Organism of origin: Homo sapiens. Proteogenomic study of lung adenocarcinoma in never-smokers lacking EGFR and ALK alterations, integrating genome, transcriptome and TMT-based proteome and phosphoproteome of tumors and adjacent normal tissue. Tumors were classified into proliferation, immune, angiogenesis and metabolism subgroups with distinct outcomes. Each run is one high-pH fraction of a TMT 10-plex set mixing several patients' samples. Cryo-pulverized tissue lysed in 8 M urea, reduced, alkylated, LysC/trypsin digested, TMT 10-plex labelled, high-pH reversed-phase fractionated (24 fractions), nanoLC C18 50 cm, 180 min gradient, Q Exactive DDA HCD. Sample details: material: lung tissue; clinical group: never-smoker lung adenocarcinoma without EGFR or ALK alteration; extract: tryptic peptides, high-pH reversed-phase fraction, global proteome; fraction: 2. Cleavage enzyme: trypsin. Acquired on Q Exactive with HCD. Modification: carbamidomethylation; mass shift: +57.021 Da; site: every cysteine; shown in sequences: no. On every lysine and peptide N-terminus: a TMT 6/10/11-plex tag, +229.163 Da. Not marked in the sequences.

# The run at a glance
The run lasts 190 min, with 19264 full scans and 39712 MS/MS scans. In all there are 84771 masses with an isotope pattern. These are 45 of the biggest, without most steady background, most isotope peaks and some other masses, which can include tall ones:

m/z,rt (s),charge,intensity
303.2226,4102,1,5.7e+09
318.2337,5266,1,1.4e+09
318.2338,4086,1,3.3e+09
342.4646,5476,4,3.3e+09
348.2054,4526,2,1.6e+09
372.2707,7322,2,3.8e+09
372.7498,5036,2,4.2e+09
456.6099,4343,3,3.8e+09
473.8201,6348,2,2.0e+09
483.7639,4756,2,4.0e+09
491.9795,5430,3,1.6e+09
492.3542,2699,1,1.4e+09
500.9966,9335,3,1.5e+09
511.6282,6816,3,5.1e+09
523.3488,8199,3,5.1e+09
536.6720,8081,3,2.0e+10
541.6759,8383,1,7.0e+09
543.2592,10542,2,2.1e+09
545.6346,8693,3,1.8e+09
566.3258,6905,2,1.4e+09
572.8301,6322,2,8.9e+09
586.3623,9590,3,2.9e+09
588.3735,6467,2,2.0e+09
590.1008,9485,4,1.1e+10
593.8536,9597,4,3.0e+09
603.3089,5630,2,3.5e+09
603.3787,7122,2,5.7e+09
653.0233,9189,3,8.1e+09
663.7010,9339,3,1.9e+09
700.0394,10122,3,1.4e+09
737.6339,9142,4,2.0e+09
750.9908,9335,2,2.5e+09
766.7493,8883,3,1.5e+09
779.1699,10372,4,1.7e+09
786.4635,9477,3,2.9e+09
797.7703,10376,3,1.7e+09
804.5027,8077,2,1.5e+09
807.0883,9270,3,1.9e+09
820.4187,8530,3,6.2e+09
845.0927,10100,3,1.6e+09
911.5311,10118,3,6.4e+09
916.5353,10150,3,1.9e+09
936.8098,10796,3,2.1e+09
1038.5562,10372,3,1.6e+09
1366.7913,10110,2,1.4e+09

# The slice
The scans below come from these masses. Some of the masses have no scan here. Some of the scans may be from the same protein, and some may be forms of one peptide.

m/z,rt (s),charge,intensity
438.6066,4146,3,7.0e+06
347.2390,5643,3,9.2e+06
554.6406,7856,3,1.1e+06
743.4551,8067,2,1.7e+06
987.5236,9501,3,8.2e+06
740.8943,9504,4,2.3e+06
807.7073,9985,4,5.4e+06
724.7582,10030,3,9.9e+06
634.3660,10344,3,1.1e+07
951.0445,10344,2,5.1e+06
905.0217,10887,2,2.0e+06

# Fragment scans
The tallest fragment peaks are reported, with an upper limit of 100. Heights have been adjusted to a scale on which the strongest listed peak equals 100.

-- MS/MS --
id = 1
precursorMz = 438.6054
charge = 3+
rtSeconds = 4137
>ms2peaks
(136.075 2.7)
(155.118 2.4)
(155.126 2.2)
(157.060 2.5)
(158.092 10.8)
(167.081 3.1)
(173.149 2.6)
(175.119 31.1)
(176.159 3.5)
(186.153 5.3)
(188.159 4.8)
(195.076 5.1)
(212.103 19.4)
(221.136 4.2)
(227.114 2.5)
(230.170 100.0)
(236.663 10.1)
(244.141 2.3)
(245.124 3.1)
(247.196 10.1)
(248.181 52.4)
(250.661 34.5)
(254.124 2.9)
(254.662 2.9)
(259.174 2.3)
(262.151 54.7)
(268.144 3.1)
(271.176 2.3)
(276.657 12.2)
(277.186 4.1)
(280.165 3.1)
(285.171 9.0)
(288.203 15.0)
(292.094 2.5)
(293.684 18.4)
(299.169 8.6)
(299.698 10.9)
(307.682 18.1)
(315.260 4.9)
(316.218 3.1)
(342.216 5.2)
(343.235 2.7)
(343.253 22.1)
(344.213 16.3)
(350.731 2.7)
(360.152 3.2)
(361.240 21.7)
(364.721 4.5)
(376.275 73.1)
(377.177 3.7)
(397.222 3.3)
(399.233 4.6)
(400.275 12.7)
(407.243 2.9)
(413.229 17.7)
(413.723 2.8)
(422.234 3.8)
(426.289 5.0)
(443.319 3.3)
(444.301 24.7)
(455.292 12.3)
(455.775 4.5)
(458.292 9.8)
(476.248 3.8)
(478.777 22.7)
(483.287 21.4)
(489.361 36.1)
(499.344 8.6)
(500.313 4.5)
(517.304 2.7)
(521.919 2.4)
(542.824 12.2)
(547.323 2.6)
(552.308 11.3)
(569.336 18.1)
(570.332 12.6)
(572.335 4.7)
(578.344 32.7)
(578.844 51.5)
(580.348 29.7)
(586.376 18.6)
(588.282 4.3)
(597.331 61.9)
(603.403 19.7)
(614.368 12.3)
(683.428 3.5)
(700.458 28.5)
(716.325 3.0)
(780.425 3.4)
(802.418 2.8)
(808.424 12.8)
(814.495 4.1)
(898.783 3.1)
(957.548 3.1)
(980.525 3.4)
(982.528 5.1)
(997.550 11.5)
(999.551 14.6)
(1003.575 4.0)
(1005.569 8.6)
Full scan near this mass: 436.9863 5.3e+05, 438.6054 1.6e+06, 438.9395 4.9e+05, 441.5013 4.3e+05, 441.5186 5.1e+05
Best candidate: NRNPNLK - 0.99
From: Chitinase-3-like protein 1 (CHI3L1, P36222)
Assignments: 230.170 intact tag, 250.661 b2^2, 299.169 b3-NH3^2, 307.682 b3^2, 316.218 a1, 342.216 y4-NH3^2, 344.213 b1, 350.731 y4^2, 376.275 y1, 413.229 b5^2, 483.287 b2-NH3, 489.361 y2, 500.313 b2, 586.376 y3-NH3, 597.331 b3-NH3, 603.403 y3, 683.428 y4-NH3, 700.458 y4, 808.424 b5-NH3, 814.495 y5

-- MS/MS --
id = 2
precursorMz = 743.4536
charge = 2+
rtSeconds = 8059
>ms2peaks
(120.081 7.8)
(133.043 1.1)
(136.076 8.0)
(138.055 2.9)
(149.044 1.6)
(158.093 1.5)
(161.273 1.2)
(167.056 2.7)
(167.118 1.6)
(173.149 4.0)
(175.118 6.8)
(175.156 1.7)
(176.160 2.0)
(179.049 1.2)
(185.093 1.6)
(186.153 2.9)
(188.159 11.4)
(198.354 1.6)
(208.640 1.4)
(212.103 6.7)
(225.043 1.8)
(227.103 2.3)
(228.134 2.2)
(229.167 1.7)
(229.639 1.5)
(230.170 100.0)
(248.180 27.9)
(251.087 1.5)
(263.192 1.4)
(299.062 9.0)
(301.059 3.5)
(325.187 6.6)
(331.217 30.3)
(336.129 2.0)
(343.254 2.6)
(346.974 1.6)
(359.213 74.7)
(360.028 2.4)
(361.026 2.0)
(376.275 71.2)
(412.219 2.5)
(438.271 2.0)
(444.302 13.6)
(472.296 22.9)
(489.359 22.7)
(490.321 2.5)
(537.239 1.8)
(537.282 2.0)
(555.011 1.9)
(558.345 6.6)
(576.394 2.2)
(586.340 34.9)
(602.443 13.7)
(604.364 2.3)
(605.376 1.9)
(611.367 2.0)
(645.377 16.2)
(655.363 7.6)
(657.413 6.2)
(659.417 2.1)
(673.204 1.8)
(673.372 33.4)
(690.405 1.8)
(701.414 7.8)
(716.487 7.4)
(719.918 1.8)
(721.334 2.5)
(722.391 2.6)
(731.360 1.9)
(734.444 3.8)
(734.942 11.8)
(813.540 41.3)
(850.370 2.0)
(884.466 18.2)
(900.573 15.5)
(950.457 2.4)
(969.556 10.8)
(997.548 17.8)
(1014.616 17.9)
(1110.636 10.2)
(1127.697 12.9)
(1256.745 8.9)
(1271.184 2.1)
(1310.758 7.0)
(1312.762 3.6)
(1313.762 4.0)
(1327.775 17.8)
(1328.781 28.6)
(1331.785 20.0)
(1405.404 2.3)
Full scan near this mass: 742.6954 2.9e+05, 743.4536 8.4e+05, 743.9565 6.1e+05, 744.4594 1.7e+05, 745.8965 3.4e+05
Best candidate: EINSPNLLK - 0.99
From: Son of sevenless homolog 1 (SOS1, Q07889) (or a close relative)
Assignments: 185.093 internal SP, 212.103 internal PN, 228.134 internal IN, 230.170 intact tag, 325.187 internal PNL, 331.217 a1, 359.213 b1, 376.275 y1, 412.219 internal INSP, 438.271 internal PNLL, 444.302 a2, 472.296 b2, 489.359 y2, 558.345 a3, 586.340 b3, 602.443 y3, 645.377 a4, 655.363 b4-H2O, 673.372 b4, 716.487 y4, 734.444 p-H2O^2, 734.942 p-NH3^2, 813.540 y5, 884.466 b6, 900.573 y6, 969.556 a7, 997.548 b7, 1014.616 y7, 1110.636 b8, 1127.697 y8

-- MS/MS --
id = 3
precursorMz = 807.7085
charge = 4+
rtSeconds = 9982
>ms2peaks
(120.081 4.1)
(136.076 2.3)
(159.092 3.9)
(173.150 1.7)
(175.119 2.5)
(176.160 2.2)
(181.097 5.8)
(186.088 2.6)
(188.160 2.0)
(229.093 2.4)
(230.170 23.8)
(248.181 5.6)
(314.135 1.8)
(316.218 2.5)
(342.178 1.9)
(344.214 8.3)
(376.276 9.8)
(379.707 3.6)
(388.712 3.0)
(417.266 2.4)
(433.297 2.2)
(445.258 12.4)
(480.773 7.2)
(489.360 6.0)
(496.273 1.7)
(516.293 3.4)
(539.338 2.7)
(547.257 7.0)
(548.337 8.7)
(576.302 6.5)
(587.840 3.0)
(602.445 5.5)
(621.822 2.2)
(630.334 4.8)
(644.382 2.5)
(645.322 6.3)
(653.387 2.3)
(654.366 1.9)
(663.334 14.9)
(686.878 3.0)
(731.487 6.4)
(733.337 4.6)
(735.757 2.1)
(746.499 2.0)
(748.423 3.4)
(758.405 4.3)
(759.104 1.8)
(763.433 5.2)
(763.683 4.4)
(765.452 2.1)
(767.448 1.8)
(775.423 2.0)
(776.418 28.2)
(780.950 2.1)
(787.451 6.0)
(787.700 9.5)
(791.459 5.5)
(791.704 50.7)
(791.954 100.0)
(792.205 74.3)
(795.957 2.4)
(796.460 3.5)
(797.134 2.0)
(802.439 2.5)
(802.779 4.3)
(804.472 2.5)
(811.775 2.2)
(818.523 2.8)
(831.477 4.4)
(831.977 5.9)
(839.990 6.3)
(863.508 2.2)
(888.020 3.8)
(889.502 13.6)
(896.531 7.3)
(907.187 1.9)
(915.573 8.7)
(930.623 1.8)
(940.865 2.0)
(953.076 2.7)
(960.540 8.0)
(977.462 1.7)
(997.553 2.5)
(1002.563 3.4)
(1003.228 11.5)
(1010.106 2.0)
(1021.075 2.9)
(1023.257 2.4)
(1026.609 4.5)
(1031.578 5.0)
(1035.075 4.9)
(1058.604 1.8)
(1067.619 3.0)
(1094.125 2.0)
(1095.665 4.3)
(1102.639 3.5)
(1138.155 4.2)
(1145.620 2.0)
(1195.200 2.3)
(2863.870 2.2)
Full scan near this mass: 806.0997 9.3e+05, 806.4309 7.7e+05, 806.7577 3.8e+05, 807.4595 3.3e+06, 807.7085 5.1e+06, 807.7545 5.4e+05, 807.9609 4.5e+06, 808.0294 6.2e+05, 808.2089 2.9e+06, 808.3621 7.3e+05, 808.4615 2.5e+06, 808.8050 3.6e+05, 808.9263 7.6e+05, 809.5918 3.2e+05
Best candidate: NTMSLLAANNLLAGLRGEPM[Oxidation]PSELKL - 0.90
From: Glyoxylate reductase/hydroxypyruvate reductase (GRHPR, Q9UBQ7)
Assignments: 230.170 intact tag, 314.135 internal PSE, 316.218 a1, 342.178 internal NNL, 344.214 b1, 417.266 a2, 445.258 b2, 489.360 y2, 576.302 b3, 602.445 y3, 645.322 b4-H2O, 663.334 b4, 731.487 y4, 748.423 a5, 758.405 b5-H2O, 776.418 b5, 791.704 p-CH4SO^4, 791.954 p-CH4SO^4+i, 792.205 p-CH4SO^4+2i, 818.523 y5, 889.502 b6, 915.573 y6, 960.540 b7, 1031.578 b8, 1035.075 b18^2, 1095.665 y8-CH4SO, 1145.620 b9

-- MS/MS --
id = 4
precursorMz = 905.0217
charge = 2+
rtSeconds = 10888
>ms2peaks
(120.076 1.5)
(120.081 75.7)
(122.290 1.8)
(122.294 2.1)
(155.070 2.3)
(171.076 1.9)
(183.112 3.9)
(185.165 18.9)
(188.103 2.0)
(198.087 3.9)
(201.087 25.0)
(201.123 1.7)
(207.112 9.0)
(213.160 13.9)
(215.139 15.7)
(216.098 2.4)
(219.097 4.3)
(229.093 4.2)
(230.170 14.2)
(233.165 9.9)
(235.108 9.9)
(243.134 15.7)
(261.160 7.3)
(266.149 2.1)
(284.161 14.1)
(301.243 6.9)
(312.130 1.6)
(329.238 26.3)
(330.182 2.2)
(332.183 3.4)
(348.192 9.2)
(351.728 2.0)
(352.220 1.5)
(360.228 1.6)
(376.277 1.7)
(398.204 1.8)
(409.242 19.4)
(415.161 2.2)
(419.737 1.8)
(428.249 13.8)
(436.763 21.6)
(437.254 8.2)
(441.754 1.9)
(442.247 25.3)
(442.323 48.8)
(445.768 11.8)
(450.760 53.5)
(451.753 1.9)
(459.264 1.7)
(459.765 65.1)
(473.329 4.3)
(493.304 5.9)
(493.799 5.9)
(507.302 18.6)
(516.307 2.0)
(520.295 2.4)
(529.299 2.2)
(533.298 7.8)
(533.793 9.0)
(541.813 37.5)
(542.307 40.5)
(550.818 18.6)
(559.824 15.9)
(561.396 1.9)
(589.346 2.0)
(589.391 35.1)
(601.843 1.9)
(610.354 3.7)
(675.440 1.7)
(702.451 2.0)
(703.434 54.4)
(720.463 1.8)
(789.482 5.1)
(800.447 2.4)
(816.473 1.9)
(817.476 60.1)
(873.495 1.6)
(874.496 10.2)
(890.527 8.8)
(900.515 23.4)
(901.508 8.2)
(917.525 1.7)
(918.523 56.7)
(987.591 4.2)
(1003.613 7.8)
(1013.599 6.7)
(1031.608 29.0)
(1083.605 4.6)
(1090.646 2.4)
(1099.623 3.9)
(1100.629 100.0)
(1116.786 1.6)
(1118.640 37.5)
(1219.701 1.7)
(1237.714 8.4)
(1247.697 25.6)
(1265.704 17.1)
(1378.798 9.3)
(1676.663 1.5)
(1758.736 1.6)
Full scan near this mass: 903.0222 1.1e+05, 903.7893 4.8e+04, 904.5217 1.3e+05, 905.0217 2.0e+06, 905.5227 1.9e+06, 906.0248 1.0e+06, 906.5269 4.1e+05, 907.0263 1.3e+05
Best candidate: VLFNNTLSFIVIEA - 0.99
From: Histamine N-methyltransferase (HNMT, P50135)
Assignments: 120.081 immonium F, 183.112 internal LS-H2O, 185.165 internal IV-CO, 188.103 internal NT-CO, 198.087 internal NT-H2O, 201.087 y2-H2O, 201.123 internal LS, 207.112 internal SF-CO, 213.160 internal IV, 215.139 internal TL, 216.098 internal NT, 219.097 y2, 229.093 internal NN, 230.170 intact tag, 233.165 internal LF-CO, 235.108 internal SF, 243.134 internal IE, 261.160 internal LF, 301.243 a1, 329.238 b1, 330.182 internal LSF-H2O, 332.183 y3, 348.192 internal LSF, 360.228 internal FIV, 442.323 b2, 561.396 a3, 589.391 b3, 675.440 a4, 703.434 b4, 789.482 a5, 800.447 b5-NH3, 817.476 b5, 890.527 a6, 900.515 b6-H2O, 918.523 b6, 1003.613 a7, 1013.599 b7-H2O, 1031.608 b7, 1090.646 a8, 1100.629 b8-H2O, 1118.640 b8, 1237.714 a9, 1247.697 b9-H2O, 1265.704 b9, 1378.798 b10

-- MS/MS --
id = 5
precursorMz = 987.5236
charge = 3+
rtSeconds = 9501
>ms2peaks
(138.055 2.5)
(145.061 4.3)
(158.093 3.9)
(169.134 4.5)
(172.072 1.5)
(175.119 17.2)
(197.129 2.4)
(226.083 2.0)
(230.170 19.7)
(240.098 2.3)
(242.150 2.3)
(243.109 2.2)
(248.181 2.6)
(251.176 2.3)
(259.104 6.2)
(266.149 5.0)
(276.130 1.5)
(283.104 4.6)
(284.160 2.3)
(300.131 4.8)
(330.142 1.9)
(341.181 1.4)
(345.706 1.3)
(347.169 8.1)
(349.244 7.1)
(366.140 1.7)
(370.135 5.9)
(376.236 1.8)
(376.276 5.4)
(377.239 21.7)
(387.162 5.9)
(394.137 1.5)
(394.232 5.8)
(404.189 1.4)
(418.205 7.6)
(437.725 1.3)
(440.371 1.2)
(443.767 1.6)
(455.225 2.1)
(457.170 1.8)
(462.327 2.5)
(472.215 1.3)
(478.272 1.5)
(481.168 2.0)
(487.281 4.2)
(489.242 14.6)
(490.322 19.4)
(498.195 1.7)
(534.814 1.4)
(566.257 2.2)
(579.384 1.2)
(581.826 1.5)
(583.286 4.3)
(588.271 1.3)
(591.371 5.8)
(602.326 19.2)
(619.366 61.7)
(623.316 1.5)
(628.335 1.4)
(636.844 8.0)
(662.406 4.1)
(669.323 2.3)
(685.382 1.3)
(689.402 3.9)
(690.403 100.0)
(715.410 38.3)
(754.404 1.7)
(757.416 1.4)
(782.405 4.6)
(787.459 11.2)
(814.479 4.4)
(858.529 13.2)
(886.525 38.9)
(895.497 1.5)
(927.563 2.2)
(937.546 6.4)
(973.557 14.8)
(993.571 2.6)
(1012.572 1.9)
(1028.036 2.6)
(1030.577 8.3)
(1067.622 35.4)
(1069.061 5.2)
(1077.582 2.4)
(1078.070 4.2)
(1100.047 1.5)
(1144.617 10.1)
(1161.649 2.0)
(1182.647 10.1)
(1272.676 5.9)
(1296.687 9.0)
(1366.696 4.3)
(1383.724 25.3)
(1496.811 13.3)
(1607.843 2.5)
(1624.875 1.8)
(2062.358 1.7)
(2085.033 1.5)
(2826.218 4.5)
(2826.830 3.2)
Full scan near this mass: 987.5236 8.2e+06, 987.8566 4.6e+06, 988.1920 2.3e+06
Best candidate: FLEAPVSGNQQLSNDGM[Oxidation]LVILAAGDR - 0.90
From: Cytokine-like nuclear factor N-PAC (GLYR1, Q49A26)
Assignments: 145.061 internal SG, 158.093 y1-NH3, 169.134 internal PV-CO, 172.072 internal GN, 175.119 y1, 197.129 internal PV, 230.170 intact tag, 242.150 internal QL, 243.109 internal NQ, 259.104 internal SGN, 266.149 internal PVS-H2O, 284.160 internal PVS, 300.131 internal GNQ, 330.142 y3-NH3, 341.181 internal PVSG, 347.169 y3, 349.244 a1, 377.239 b1, 387.162 internal SGNQ, 418.205 y4, 455.225 internal PVSGN, 462.327 a2, 472.215 y5-NH3, 489.242 y5, 490.322 b2, 583.286 internal PVSGNQ, 591.371 a3, 602.326 y6, 619.366 b3, 662.406 a4, 690.403 b4, 715.410 y7, 787.459 b5, 814.479 y8, 858.529 a6, 886.525 b6, 927.563 y9, 973.557 b7, 1012.572 b8-H2O, 1030.577 b8, 1067.622 y11-CH4SO, 1144.617 b9, 1182.647 y12-CH4SO, 1272.676 b10, 1296.687 y13-CH4SO, 1383.724 y14-CH4SO, 1496.811 y15-CH4SO, 1624.875 y16-CH4SO

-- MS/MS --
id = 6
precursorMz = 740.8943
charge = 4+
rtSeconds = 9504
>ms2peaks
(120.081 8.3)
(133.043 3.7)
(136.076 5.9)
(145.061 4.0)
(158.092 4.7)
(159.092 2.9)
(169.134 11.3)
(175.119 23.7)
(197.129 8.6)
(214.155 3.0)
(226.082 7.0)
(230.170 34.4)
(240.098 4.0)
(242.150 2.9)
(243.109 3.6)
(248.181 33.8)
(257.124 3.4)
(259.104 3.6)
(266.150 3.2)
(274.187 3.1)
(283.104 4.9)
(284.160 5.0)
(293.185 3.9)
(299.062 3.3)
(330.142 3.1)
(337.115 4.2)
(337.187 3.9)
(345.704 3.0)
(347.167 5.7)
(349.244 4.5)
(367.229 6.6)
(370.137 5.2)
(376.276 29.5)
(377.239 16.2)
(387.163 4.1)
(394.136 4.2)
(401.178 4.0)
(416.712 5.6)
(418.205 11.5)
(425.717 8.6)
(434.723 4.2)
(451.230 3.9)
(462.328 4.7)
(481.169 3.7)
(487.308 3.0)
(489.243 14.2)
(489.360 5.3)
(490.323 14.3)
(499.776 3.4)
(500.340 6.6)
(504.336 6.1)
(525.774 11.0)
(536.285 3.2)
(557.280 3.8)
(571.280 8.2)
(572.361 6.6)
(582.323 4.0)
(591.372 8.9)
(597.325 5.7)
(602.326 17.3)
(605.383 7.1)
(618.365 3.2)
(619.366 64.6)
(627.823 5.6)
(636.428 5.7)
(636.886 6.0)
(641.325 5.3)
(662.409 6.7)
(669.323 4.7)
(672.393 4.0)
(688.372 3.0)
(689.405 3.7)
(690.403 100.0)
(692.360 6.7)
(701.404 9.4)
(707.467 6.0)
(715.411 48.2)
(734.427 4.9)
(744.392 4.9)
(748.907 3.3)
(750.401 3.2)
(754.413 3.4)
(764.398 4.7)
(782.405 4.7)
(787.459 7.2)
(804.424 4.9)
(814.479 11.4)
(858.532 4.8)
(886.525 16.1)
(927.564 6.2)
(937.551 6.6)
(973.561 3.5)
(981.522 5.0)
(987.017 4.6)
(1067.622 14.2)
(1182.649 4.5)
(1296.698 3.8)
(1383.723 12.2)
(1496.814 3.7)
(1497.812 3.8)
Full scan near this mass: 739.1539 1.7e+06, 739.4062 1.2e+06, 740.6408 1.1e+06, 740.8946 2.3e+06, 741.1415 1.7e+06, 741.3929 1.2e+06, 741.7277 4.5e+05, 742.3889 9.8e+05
The same neutral mass as scan 5, in a different charge state and at about the same time. Recurring here: that scan's y1, y3, y4, y5, y6, y7, y8 and y9.
Best candidate: FLEAPVSGNQQLSNDGM[Oxidation]LVILAAGDR - 0.90
From: Cytokine-like nuclear factor N-PAC (GLYR1, Q49A26)
Assignments: 120.081 immonium F, 145.061 internal SG, 158.092 y1-NH3, 169.134 internal PV-CO, 175.119 y1, 197.129 internal PV, 214.155 internal QL-CO, 230.170 intact tag, 242.150 internal QL, 243.109 internal NQ, 257.124 internal QQ, 259.104 internal SGN, 266.150 internal PVS-H2O, 284.160 internal PVS, 330.142 y3-NH3, 347.167 y3, 349.244 a1, 377.239 b1, 387.163 internal SGNQ, 401.178 y4-NH3, 418.205 y4, 462.328 a2, 489.243 y5, 490.323 b2, 591.372 a3, 602.326 y6, 619.366 b3, 662.409 a4, 672.393 b4-H2O, 690.403 b4, 715.411 y7, 787.459 b5, 814.479 y8, 858.532 a6, 886.525 b6, 927.564 y9, 973.561 b7, 1067.622 y11-CH4SO, 1182.649 y12-CH4SO, 1296.698 y13-CH4SO, 1383.723 b11-NH3, 1496.814 y15-CH4SO, 1497.812 y15-CH4SO+i

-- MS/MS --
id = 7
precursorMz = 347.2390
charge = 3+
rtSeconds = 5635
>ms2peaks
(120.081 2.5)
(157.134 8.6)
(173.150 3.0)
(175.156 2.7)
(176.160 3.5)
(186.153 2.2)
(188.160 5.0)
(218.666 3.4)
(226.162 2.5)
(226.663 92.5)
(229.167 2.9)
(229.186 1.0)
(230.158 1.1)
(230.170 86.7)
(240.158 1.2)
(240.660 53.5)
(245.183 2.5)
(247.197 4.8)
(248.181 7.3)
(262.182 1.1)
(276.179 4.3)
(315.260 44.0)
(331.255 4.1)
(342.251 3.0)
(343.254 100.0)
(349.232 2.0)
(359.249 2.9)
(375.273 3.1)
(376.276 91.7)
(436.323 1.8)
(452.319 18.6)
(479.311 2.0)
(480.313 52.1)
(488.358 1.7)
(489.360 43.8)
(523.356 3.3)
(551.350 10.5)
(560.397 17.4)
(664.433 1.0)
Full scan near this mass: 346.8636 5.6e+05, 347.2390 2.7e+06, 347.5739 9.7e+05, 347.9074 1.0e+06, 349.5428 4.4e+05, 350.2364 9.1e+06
Best candidate: unidentified

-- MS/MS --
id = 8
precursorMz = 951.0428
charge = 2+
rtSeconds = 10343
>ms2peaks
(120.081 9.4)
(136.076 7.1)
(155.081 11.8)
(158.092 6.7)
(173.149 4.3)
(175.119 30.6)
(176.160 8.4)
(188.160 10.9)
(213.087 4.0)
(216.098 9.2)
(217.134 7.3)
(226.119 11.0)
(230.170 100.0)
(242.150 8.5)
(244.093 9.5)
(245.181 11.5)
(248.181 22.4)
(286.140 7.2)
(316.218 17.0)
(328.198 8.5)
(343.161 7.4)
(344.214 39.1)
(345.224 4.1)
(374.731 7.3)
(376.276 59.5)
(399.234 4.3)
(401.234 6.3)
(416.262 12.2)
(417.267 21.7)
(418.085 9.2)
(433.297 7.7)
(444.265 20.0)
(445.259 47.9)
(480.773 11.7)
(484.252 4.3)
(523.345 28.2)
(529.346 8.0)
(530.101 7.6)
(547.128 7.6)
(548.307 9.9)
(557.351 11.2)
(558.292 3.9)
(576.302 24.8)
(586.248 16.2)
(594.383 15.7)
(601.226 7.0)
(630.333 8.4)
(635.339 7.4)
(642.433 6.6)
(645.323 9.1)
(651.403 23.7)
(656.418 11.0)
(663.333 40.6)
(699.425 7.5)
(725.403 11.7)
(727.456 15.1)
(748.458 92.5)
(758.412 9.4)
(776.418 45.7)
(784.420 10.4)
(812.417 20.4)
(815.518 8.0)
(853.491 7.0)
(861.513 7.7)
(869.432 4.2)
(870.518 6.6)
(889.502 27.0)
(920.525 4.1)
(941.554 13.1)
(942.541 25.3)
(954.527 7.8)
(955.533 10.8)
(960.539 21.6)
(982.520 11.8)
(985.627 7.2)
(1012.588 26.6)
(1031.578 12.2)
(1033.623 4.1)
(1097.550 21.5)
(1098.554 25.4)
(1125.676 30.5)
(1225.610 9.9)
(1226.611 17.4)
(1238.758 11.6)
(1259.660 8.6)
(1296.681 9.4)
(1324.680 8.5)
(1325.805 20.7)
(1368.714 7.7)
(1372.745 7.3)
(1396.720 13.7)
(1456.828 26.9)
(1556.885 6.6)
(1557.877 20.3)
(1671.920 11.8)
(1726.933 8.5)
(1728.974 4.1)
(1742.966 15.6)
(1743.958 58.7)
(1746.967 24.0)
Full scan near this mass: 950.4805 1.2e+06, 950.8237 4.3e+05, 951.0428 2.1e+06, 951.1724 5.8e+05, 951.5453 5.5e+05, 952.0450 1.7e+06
Against scan 3, this peptide measures about 1326.73 Da lighter. The peaks in common include that scan's b1, b2, b3, b4, b5, b6, b7 and b8.
Best candidate: NTMSLLAANNLLAGLR - 0.99
From: Glyoxylate reductase/hydroxypyruvate reductase (GRHPR, Q9UBQ7)
Assignments: 158.092 y1-NH3, 175.119 y1, 230.170 intact tag, 242.150 internal LAG, 316.218 a1, 328.198 y3-NH3, 344.214 b1, 345.224 y3, 399.234 y4-NH3, 416.262 y4, 417.267 a2, 445.259 b2, 529.346 y5, 548.307 a3, 558.292 b3-H2O, 576.302 b3, 635.339 a4, 642.433 y6, 645.323 b4-H2O, 663.333 b4, 758.412 b5-H2O, 776.418 b5, 853.491 y8-NH3, 861.513 a6, 870.518 y8, 889.502 b6, 941.554 y9, 942.541 p-NH3^2, 960.539 b7, 1012.588 y10, 1031.578 b8, 1125.676 y11, 1238.758 y12, 1259.660 b10, 1372.745 b11, 1456.828 y14, 1557.877 y15

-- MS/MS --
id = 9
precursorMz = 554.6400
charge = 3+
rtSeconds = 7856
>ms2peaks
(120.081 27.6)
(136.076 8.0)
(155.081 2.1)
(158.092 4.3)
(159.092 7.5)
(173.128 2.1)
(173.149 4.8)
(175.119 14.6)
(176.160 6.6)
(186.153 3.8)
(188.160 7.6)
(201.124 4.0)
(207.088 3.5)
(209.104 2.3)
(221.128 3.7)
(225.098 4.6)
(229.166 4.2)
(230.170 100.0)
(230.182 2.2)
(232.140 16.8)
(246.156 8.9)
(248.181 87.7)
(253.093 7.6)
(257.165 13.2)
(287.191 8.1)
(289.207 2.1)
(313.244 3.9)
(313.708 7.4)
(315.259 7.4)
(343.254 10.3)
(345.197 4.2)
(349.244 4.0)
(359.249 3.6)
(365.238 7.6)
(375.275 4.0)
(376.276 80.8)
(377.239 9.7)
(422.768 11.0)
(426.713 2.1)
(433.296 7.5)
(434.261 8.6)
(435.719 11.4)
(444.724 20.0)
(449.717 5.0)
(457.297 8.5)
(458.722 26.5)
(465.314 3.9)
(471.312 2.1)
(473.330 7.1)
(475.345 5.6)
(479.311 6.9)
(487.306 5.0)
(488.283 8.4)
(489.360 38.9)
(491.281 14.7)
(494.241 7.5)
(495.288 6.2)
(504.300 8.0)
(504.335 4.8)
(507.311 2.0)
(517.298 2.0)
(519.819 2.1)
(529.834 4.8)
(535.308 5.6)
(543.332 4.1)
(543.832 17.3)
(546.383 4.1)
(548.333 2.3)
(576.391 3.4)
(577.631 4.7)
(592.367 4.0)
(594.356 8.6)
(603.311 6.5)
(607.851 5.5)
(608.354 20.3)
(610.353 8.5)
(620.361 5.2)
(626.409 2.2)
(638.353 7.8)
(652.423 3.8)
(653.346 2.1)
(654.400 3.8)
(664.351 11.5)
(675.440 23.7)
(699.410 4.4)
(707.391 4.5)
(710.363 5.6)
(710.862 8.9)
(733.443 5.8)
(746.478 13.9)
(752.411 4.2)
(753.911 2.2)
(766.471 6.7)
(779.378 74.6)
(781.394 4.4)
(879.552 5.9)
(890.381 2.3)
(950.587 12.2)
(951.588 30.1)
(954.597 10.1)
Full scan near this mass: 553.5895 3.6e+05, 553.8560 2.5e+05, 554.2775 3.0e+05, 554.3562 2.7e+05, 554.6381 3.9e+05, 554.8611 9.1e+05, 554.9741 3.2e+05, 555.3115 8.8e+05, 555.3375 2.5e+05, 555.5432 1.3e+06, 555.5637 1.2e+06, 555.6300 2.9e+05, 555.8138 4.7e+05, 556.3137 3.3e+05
Best candidate: FGTEDHAWIK - 0.99
From: Cytokine-like nuclear factor N-PAC (GLYR1, Q49A26)
Assignments: 120.081 immonium F, 159.092 immonium W, 230.170 intact tag, 349.244 a1, 359.249 y1-NH3, 376.276 y1, 377.239 b1, 434.261 b2, 449.717 b6-H2O^2, 458.722 b6^2, 489.360 y2, 494.241 b7^2, 507.311 a3, 517.298 b3-H2O, 535.308 b3, 664.351 b4, 675.440 y3, 746.478 y4, 779.378 b5

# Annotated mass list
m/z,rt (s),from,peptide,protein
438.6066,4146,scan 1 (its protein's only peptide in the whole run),NRNPNLK,CHI3L1 (rests on one peptide)
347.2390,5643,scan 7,not assigned,-
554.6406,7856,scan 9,FGTEDHAWIK,GLYR1
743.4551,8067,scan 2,EINSPNLLK,SOS1 (or a close relative)
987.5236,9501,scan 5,FLEAPVSGNQQLSNDGM[Oxidation]LVILAAGDR,GLYR1
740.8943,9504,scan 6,FLEAPVSGNQQLSNDGM[Oxidation]LVILAAGDR,GLYR1
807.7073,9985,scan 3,NTMSLLAANNLLAGLRGEPM[Oxidation]PSELKL,GRHPR
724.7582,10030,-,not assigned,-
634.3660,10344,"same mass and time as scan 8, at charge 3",NTMSLLAANNLLAGLR,GRHPR
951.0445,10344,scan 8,NTMSLLAANNLLAGLR,GRHPR
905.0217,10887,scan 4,VLFNNTLSFIVIEA,HNMT

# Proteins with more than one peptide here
- Scans 3 and 8: 2 peptides of Glyoxylate reductase/hydroxypyruvate reductase (GRHPR, Q9UBQ7). These scans cover residues 303-328 of its 328 residues.
- Scans 5, 6 and 9: 2 peptides of Cytokine-like nuclear factor N-PAC (GLYR1, Q49A26). These scans cover residues 47-56 and 382-407 of its 553 residues.